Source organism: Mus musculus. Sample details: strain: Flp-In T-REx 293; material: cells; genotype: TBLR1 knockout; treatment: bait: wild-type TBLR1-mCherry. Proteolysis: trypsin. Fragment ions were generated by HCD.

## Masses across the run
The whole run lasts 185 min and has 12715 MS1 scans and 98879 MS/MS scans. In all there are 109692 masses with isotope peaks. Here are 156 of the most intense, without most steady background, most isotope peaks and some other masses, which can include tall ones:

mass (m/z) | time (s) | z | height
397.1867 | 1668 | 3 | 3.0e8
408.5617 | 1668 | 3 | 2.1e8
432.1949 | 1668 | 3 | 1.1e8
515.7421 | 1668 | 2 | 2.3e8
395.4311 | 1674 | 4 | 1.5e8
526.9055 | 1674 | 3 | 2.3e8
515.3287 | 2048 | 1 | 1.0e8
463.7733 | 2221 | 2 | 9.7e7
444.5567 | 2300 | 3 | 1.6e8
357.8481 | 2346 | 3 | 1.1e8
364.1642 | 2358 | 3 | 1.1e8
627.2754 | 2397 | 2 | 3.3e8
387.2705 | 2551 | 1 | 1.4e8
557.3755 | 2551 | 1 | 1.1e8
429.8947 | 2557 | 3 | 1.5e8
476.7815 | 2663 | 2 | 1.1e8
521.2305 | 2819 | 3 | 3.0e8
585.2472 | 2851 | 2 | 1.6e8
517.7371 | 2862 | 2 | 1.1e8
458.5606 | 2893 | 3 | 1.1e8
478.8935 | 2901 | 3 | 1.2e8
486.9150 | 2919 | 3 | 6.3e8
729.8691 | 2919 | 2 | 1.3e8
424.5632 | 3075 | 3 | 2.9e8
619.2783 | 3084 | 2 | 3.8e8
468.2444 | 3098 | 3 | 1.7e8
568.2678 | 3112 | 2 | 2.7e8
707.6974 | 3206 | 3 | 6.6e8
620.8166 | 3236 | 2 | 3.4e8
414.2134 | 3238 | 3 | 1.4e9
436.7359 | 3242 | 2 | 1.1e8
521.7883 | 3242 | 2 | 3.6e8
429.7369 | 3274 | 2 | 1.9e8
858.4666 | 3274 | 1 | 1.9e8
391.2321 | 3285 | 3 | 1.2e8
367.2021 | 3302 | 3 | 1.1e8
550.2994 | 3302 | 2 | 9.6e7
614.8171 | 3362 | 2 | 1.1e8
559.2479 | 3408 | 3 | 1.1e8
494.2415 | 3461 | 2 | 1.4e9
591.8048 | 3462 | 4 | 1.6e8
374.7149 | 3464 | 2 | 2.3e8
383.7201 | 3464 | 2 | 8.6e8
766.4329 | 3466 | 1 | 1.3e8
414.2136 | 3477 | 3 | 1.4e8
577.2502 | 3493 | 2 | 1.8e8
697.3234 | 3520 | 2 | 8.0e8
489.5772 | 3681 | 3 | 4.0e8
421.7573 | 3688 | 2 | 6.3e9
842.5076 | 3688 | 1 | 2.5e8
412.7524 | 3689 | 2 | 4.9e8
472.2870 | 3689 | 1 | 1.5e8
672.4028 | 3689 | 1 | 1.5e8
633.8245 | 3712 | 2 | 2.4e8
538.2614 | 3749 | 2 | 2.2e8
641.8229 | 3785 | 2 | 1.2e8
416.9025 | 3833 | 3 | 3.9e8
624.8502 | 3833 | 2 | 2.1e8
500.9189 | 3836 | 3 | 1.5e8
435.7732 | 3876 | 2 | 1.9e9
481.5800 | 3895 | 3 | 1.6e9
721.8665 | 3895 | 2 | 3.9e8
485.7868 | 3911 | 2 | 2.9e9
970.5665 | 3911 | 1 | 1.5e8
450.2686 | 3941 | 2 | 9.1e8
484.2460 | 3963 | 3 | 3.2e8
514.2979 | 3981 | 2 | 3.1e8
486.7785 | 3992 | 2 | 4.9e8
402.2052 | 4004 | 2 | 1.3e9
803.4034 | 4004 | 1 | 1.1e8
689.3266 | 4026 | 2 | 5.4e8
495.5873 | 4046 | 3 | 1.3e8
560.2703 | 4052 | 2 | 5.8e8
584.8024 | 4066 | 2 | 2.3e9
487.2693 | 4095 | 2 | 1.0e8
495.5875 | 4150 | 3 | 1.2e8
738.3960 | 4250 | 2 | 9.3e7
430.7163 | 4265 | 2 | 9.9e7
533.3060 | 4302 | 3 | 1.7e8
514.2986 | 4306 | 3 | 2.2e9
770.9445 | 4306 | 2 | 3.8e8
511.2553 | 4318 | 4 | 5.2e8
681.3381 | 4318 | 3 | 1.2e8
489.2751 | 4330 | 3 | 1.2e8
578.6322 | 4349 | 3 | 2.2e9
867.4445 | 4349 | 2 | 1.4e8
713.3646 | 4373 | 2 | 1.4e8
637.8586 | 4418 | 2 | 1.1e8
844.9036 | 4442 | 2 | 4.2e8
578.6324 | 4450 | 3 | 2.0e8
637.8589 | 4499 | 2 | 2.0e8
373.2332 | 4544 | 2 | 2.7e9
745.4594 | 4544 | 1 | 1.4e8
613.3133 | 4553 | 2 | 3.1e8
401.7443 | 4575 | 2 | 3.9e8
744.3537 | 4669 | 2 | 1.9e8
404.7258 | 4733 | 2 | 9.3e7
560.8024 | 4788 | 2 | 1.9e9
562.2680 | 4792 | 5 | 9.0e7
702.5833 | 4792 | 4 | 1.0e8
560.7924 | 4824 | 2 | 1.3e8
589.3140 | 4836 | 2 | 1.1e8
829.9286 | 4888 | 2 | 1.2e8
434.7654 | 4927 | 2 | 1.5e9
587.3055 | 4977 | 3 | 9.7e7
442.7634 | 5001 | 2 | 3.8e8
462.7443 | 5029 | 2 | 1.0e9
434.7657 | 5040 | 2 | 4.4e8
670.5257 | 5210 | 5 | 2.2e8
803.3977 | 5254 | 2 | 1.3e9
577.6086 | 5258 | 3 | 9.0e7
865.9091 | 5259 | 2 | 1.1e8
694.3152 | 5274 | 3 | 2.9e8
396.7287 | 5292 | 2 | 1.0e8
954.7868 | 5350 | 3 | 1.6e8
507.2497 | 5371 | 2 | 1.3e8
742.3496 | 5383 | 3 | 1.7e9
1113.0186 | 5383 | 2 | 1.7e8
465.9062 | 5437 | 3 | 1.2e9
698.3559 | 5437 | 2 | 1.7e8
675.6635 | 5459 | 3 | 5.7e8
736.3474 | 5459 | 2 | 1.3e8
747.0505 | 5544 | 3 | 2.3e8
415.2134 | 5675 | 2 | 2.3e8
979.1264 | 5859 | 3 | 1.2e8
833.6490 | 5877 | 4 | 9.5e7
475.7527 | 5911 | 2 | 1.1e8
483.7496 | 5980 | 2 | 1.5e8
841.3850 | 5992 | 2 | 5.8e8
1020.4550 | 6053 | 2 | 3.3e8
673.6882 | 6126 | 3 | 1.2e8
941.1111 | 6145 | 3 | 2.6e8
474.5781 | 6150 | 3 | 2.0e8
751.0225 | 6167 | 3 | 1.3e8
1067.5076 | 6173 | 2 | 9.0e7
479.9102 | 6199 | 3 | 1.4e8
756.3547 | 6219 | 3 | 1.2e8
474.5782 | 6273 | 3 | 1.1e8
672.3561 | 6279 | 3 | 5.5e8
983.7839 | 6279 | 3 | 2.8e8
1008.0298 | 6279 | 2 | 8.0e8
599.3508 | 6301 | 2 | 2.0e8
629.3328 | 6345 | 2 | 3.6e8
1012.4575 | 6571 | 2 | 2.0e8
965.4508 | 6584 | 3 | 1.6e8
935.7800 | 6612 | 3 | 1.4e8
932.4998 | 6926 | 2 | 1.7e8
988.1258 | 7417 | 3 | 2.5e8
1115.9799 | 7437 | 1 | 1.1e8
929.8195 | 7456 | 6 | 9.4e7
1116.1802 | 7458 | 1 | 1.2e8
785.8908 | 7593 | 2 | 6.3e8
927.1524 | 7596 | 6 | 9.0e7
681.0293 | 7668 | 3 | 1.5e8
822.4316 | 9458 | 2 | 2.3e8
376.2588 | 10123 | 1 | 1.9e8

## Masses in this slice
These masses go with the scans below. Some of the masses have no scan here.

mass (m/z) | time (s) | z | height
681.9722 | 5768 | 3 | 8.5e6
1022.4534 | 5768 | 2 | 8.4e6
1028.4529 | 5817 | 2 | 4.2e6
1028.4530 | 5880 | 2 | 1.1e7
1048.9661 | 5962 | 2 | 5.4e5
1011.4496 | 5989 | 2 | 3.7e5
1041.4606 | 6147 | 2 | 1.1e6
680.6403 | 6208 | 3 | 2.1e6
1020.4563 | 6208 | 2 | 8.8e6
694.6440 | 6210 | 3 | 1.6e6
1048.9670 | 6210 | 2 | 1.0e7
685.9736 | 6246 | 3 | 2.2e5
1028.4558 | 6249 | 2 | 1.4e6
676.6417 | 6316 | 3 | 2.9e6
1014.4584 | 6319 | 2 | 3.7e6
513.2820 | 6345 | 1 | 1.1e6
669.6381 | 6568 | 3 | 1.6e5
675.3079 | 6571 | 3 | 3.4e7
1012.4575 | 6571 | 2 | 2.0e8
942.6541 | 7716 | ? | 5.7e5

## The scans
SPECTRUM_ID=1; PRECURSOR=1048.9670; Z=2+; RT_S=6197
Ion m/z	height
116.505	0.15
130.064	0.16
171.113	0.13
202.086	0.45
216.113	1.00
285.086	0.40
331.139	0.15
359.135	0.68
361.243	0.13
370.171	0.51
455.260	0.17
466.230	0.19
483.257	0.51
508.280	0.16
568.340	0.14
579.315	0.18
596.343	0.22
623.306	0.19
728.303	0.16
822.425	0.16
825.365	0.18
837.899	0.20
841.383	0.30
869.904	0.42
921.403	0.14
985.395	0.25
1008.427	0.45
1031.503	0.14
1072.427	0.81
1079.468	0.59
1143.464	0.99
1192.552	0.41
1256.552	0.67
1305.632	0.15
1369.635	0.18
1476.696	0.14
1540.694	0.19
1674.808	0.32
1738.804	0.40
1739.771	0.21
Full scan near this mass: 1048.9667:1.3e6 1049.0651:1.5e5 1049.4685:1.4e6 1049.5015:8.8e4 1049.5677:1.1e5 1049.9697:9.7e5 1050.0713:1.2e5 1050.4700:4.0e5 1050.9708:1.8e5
Proposed sequence: (cam)-WDPTGNLLASC(cam)SDDM(ox)TLK
How sure: 0.70
Peak annotations:
216.113  a1
331.139  a2
359.135  b2
361.243  y3
370.171  internal-PTGN
483.257  internal-PTGNL
508.280  y4
596.343  internal-PTGNLL
623.306  y5
728.303  b6
825.365  y7
837.899  y16-64(2+)
841.383  b7
869.904  y16(2+)
921.403  y8-64
985.395  y8
1008.427  y9-64
1072.427  y9
1079.468  y10-64
1143.464  y10
1192.552  y11-64
1256.552  y11
1305.632  y12-64
1369.635  y12
1476.696  y14-64
1540.694  y14
1674.808  y16-64
1738.804  y16

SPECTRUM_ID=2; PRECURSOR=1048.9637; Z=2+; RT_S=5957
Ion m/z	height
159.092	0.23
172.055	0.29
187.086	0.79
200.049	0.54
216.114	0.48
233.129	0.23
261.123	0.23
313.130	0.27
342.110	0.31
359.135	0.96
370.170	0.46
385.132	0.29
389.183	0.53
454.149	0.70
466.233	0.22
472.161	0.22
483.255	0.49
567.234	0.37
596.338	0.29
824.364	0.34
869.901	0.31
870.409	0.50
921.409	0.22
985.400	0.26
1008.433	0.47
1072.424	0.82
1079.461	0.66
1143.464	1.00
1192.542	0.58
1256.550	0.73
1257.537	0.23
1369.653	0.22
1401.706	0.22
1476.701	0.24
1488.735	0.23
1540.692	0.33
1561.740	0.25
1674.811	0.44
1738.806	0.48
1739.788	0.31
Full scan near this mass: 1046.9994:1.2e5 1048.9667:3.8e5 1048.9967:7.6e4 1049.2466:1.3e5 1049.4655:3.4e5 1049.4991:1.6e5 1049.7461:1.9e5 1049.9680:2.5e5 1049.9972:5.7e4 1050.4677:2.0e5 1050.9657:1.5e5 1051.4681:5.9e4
Proposed sequence: (cam)-WDPTGNLLASC(cam)SDDM(ox)TLK
How sure: 0.20
Could also be: WD(cam)PTGNLLASC(cam)SDDM(ox)TLK (prob. 0.20)
Too few site-determining ions to place the modification firmly.
Peak annotations (first sequence):
159.092  immonium W
216.114  a1
359.135  b2
370.170  internal-PTGN
483.255  internal-PTGNL
596.338  internal-PTGNLL
824.364  b7-17
869.901  y16(2+)
870.409  y16(2+) isotope
985.400  y8
1008.433  y9-64
1072.424  y9
1079.461  y10-64
1143.464  y10
1192.542  y11-64
1256.550  y11
1369.653  y12
1476.701  y14-64
1540.692  y14
1738.806  y16

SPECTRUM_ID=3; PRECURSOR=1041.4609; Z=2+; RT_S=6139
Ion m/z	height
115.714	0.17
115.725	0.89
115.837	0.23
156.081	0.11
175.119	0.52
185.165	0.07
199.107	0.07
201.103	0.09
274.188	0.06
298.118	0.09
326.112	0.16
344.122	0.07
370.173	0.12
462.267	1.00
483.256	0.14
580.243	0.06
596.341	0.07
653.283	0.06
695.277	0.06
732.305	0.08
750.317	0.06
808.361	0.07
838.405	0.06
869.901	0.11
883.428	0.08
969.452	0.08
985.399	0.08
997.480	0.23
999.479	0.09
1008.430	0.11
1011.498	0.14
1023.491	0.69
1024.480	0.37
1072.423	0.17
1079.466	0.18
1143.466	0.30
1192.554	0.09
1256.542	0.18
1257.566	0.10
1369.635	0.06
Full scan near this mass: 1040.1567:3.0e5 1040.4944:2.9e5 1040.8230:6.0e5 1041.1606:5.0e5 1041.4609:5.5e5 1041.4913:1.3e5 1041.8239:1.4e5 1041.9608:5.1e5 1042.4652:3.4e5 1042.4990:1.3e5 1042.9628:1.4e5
Proposed sequence: (ac)-WDPTGNLLASC(cam)SDDM(ox)TLK
How sure: 0.35
Peak annotations:
201.103  a1
326.112  b2-18
344.122  b2
695.277  b6-18
808.361  b7-18
869.901  y16(2+)
985.399  y8
1008.430  y9-64
1072.423  y9
1079.466  y10-64
1143.466  y10
1192.554  y11-64
1256.542  y11
1257.566  b11
1369.635  y12

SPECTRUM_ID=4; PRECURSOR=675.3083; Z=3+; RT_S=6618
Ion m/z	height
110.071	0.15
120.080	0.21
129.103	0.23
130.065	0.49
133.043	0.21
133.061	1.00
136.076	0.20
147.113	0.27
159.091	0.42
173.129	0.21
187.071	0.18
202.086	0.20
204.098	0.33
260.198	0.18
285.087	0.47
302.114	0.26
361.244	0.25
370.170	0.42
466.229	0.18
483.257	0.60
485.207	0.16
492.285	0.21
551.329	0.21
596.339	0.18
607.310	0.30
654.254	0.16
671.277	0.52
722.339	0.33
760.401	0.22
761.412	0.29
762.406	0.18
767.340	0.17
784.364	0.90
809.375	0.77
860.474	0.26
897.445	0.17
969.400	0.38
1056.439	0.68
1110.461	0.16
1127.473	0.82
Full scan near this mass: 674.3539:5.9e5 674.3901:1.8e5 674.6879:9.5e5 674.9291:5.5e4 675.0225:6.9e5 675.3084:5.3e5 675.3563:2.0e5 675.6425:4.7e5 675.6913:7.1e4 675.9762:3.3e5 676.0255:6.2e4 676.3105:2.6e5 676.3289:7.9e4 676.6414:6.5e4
Proposed sequence: WDPTGNLLASC(cam)SDDMTLK
How sure: 0.99
Peak annotations:
129.103  y1-18
133.043  immonium C(cam)
147.113  y1
159.091  immonium W
260.198  y2
302.114  b2
361.244  y3
370.170  internal-PTGN
483.257  internal-PTGNL
485.207  y8(2+)
492.285  y4
596.339  internal-PTGNLL
607.310  y5
654.254  b6-17
671.277  b6
722.339  y6
767.340  b7-17
784.364  b7
809.375  y7
897.445  b8
969.400  y8
1056.439  y9
1110.461  y10-17
1127.473  y10

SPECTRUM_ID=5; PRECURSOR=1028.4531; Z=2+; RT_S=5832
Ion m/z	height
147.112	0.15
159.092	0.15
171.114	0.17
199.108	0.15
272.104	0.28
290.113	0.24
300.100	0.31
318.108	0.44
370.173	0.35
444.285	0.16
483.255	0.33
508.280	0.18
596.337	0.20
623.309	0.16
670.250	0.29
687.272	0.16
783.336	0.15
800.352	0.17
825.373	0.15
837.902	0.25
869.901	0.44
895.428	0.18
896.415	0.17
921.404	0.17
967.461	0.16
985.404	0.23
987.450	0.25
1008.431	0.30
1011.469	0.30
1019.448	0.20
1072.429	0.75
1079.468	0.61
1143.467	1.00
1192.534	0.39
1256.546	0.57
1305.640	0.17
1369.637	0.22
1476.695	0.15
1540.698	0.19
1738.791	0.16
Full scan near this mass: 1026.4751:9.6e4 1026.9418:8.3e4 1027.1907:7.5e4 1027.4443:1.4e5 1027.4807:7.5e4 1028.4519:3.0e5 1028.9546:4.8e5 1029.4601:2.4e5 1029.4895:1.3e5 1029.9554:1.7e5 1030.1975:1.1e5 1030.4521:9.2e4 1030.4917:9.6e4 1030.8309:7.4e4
Proposed sequence: W(ox)DPTGNLLASC(cam)SDDM(ox)TLK
How sure: 0.75
Peak annotations:
147.112  y1
159.092  immonium W
171.114  internal-PT-28
199.108  internal-PT
290.113  a2
300.100  b2-18
318.108  b2
370.173  internal-PTGN
444.285  y4-64
483.255  internal-PTGNL
508.280  y4
596.337  internal-PTGNLL
623.309  y5
670.250  b6-17
687.272  b6
783.336  b7-17
800.352  b7
825.373  y7
837.902  y16-64(2+)
869.901  y16(2+)
895.428  b8-18
896.415  b8-17
921.404  y8-64
967.461  b9-17
985.404  y8
1008.431  y9-64
1019.448  prec-18(2+)
1072.429  y9
1079.468  y10-64
1143.467  y10
1256.546  y11
1305.640  y12-64
1369.637  y12
1476.695  y14-64
1540.698  y14
1738.791  y16

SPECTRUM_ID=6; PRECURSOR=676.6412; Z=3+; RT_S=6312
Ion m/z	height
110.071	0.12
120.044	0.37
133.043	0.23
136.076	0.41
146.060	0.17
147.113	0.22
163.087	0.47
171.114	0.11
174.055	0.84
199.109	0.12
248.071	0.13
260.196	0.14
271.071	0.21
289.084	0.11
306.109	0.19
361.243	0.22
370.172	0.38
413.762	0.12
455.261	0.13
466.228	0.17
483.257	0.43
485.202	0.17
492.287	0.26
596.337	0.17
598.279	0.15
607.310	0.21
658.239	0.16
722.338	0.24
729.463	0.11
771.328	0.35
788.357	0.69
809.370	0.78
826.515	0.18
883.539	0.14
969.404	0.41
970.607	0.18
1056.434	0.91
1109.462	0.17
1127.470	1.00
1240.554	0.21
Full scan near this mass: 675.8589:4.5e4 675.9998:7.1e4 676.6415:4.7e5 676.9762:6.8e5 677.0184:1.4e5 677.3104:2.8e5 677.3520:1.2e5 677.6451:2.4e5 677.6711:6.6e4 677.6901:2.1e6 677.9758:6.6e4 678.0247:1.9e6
Against scan 4, this peptide measures about 4.00 Da heavier. The peaks in common include scan 4's y4, y5, y6, y7, y8, y8(2+), y9 and y10. Shifted by that mass: that scan's b2 to 306.109, b7 to 788.357.
Proposed sequence: W(kyn)DPTGNLLASC(cam)SDDMTLK
How sure: 0.90
Peak annotations:
133.043  immonium C(cam)
147.113  y1
163.087  a1
171.114  internal-PT-28
199.109  internal-PT
248.071  internal-SC(cam)
260.196  y2
306.109  b2
361.243  y3
370.172  internal-PTGN
483.257  internal-PTGNL
485.202  y8(2+)
492.287  y4
596.337  internal-PTGNLL
607.310  y5
722.338  y6
771.328  b7-17
788.357  b7
809.370  y7
969.404  y8
1056.434  y9
1109.462  y10-18
1127.470  y10
1240.554  y11

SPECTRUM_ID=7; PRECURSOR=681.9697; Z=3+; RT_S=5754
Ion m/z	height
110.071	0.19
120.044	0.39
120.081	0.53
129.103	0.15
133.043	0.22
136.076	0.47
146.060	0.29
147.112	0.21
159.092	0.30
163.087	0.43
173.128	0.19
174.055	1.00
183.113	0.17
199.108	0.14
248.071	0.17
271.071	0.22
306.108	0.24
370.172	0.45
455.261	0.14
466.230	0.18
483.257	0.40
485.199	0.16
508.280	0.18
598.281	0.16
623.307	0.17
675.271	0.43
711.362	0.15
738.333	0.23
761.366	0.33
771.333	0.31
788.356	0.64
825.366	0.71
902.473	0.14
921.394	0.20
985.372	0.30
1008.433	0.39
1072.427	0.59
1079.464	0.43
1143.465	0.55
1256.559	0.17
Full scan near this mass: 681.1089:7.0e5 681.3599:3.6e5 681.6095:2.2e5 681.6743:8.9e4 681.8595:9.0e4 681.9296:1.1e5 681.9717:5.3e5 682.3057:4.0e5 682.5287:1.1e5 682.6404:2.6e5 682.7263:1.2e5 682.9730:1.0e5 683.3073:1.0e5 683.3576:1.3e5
Compared with scan 6, the neutral mass is about 15.99 Da heavier. The peaks in common include scan 6's b2, b7 and y1. Shifted by that mass: that scan's y4 to 508.280, y5 to 623.307, y6 to 738.333, y7 to 825.366, y9 to 1072.427.
Proposed sequence: W(kyn)DPTGNLLASC(cam)SDDM(ox)TLK
How sure: 0.90
Peak annotations:
129.103  y1-18
133.043  immonium C(cam)
147.112  y1
159.092  immonium W
163.087  a1
199.108  internal-PT
248.071  internal-SC(cam)
306.108  b2
370.172  internal-PTGN
483.257  internal-PTGNL
508.280  y4
623.307  y5
675.271  b6
738.333  y6
761.366  y7-64
771.333  b7-17
788.356  b7
825.366  y7
921.394  y8-64
1008.433  y9-64
1072.427  y9
1079.464  y10-64
1143.465  y10
1256.559  y11

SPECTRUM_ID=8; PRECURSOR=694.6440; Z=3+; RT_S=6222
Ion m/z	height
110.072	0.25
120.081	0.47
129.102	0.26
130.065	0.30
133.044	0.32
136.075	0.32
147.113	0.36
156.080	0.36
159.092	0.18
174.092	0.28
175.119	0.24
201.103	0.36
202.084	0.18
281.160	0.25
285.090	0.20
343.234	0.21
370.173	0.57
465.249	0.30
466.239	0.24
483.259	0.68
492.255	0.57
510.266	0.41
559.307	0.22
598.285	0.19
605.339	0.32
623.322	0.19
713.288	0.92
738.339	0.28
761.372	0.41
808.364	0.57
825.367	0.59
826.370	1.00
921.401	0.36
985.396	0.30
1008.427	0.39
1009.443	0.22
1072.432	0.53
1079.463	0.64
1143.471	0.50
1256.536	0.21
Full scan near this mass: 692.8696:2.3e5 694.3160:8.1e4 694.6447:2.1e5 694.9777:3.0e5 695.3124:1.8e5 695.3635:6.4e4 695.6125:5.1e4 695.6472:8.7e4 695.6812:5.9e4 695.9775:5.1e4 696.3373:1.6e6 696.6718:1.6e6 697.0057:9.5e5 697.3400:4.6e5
Proposed sequence: (ac)-WDPTGNLLASC(cam)SDDM(ox)TLK
How sure: 0.35
Peak annotations:
129.102  y1-18
133.044  immonium C(cam)
147.113  y1
159.092  immonium W
201.103  a1
343.234  y3-18
370.173  internal-PTGN
483.259  internal-PTGNL
559.307  y5-64
713.288  b6
738.339  y6
761.372  y7-64
808.364  b7-18
825.367  y7
826.370  b7
921.401  y8-64
985.396  y8
1008.427  y9-64
1072.432  y9
1079.463  y10-64
1143.471  y10
1256.536  y11

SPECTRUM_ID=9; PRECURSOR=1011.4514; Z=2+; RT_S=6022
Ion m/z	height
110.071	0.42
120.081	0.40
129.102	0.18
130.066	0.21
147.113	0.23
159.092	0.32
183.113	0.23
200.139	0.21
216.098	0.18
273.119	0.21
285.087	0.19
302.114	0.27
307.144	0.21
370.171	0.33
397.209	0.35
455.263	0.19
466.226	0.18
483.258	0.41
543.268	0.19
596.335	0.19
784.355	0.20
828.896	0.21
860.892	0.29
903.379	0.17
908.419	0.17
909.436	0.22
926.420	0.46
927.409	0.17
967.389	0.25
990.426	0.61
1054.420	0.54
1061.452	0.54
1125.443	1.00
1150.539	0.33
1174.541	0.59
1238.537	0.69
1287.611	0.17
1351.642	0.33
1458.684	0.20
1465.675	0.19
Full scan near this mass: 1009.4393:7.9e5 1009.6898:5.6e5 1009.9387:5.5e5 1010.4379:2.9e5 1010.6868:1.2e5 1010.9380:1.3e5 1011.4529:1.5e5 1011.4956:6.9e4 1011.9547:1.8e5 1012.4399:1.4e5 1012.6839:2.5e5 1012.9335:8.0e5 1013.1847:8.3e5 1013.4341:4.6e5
Proposed sequence: WDPTGNLLASC(cam)SD(-h2o)DM(ox)TLK
How sure: 0.10
Could also be: WDPTGNLLASC(cam)SDD(-h2o)M(ox)TLK (prob. 0.10); WDPTGNLLASC(cam)SDDM(ox)T(-h2o)LK (prob. 0.10); WDPTGNLLASC(cam)S(-h2o)DDM(ox)TLK (prob. 0.05)
Too few site-determining ions to place the modification firmly.
Peak annotations (first sequence):
129.102  y1-18
147.113  y1
159.092  immonium W
273.119  internal-TGN
302.114  b2
370.171  internal-PTGN
483.258  internal-PTGNL
784.355  b7
828.896  y16-64(2+)
860.892  y16(2+)
967.389  y8
990.426  y9-64
1054.420  y9
1061.452  y10-64
1125.443  y10
1174.541  y11-64
1238.537  y11
1351.642  y12
1458.684  y14-64
1465.675  y13

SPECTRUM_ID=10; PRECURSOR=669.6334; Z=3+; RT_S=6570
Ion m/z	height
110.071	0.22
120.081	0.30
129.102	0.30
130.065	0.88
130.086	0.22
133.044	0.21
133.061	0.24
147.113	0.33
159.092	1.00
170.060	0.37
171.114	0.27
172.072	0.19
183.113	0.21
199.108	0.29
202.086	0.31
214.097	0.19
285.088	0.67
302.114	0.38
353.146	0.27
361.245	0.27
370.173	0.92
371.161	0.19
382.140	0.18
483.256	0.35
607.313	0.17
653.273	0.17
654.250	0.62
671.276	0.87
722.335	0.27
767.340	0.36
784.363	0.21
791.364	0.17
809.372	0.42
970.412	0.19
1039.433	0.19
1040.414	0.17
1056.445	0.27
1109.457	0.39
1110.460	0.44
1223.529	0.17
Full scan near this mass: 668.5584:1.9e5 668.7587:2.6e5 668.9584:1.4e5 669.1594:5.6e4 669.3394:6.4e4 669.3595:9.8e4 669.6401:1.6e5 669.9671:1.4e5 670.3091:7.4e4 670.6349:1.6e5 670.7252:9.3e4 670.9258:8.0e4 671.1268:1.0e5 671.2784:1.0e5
Proposed sequence: not identified

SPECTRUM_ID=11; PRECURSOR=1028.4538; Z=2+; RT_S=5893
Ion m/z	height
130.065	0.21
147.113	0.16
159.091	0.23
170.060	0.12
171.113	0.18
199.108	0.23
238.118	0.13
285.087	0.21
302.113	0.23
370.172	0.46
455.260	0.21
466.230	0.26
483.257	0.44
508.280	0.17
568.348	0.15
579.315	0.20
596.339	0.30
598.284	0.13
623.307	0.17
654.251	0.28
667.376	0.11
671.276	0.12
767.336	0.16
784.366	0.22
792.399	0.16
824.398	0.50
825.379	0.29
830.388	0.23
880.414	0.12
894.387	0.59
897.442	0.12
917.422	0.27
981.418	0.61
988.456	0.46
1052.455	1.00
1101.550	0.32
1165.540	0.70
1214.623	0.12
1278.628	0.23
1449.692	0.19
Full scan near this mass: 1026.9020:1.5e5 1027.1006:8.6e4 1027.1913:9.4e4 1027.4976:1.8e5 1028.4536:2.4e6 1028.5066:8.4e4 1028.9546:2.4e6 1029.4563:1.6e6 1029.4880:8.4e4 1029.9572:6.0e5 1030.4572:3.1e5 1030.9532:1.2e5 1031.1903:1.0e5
Proposed sequence: WDPTGNLLASC(cam)SDDM(diox)TLK
How sure: 0.30
Peak annotations:
147.113  y1
159.091  immonium W
302.113  b2
654.251  b6-17
671.276  b6
767.336  b7-17
784.366  b7
880.414  b8-17
897.442  b8

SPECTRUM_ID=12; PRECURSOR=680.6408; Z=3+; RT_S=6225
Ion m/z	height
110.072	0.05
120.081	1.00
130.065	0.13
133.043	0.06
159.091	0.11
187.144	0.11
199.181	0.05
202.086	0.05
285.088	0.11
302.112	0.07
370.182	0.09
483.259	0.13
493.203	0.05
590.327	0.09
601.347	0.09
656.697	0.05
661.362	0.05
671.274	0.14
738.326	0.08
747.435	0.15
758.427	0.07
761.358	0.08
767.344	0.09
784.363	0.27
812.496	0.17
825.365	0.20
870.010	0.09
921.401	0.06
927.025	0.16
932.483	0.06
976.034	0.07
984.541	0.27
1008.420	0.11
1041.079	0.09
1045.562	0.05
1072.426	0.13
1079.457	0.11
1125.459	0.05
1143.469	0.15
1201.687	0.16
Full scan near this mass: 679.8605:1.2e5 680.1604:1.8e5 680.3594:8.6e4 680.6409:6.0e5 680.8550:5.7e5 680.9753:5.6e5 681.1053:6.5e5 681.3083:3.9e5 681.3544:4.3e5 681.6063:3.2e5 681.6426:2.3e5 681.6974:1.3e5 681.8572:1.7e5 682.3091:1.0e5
Compared with scan 7, the neutral mass is about 3.99 Da lighter. Recurring here: that scan's y6, y7, y9 and y10. Shifted by that mass: that scan's b6 to 671.274, b7 to 784.363.
Proposed sequence: WDPTGNLLASC(cam)SDDM(ox)TLK
How sure: 0.90
Peak annotations:
133.043  immonium C(cam)
159.091  immonium W
302.112  b2
483.259  internal-PTGNL
493.203  y8(2+)
671.274  b6
738.326  y6
767.344  b7-17
784.363  b7
825.365  y7
921.401  y8-64
1072.426  y9
1125.459  y10-18
1143.469  y10

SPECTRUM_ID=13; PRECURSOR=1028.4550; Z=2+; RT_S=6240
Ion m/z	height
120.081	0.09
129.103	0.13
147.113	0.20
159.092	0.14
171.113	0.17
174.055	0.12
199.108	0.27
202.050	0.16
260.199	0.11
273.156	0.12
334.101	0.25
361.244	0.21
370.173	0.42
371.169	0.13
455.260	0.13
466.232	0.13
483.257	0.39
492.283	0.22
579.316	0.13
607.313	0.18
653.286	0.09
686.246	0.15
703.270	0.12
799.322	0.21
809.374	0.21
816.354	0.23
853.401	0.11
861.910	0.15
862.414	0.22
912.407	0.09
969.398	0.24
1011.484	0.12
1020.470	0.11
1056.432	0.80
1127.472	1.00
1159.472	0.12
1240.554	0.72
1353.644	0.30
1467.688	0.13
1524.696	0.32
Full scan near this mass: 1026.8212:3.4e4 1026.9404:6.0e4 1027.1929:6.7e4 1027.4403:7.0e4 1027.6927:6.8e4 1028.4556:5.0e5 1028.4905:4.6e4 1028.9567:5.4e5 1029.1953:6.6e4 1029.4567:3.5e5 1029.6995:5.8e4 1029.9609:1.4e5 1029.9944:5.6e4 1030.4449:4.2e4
Relative to scan 4, the neutral mass is about 31.99 Da heavier. Shared peaks include scan 4's y2, y3, y4, y5, y7, y8, y9 and y10. Moved by the same mass: scan 4's b2 to 334.101, b6 to 703.270, b7 to 816.354.
Proposed sequence: W(diox)DPTGNLLASC(cam)SDDMTLK
How sure: 0.90
Peak annotations:
129.103  y1-18
147.113  y1
159.092  immonium W
171.113  internal-PT-28
199.108  internal-PT
260.199  y2
334.101  b2
361.244  y3
370.173  internal-PTGN
483.257  internal-PTGNL
492.283  y4
607.313  y5
686.246  b6-17
703.270  b6
799.322  b7-17
809.374  y7
816.354  b7
853.401  y16-17(2+)
861.910  y16(2+)
862.414  y16(2+) isotope
912.407  b8-17
969.398  y8
1056.432  y9
1127.472  y10
1240.554  y11
1353.644  y12
1467.688  y13
1524.696  y14

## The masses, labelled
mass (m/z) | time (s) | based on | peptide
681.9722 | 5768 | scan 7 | W(kyn)DPTGNLLASC(cam)SDDM(ox)TLK
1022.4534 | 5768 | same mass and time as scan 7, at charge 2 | W(kyn)DPTGNLLASC(cam)SDDM(ox)TLK
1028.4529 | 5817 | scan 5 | W(ox)DPTGNLLASC(cam)SDDM(ox)TLK (uncertain)
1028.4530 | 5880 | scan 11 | WDPTGNLLASC(cam)SDDM(diox)TLK (only a guess)
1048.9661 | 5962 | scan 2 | (cam)-WDPTGNLLASC(cam)SDDM(ox)TLK (only a guess)
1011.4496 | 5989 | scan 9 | WDPTGNLLASC(cam)SD(-h2o)DM(ox)TLK (only a guess)
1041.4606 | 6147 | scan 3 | (ac)-WDPTGNLLASC(cam)SDDM(ox)TLK (only a guess)
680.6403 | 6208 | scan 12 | WDPTGNLLASC(cam)SDDM(ox)TLK
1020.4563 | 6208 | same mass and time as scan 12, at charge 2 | WDPTGNLLASC(cam)SDDM(ox)TLK
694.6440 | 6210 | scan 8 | (ac)-WDPTGNLLASC(cam)SDDM(ox)TLK (only a guess)
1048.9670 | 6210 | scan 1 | (cam)-WDPTGNLLASC(cam)SDDM(ox)TLK (uncertain)
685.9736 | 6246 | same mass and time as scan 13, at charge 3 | W(diox)DPTGNLLASC(cam)SDDMTLK
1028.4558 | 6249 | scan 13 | W(diox)DPTGNLLASC(cam)SDDMTLK
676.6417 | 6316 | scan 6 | W(kyn)DPTGNLLASC(cam)SDDMTLK
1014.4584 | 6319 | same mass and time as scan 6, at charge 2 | W(kyn)DPTGNLLASC(cam)SDDMTLK
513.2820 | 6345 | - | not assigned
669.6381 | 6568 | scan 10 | not assigned
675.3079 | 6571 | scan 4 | WDPTGNLLASC(cam)SDDMTLK
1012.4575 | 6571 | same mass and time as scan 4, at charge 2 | WDPTGNLLASC(cam)SDDMTLK
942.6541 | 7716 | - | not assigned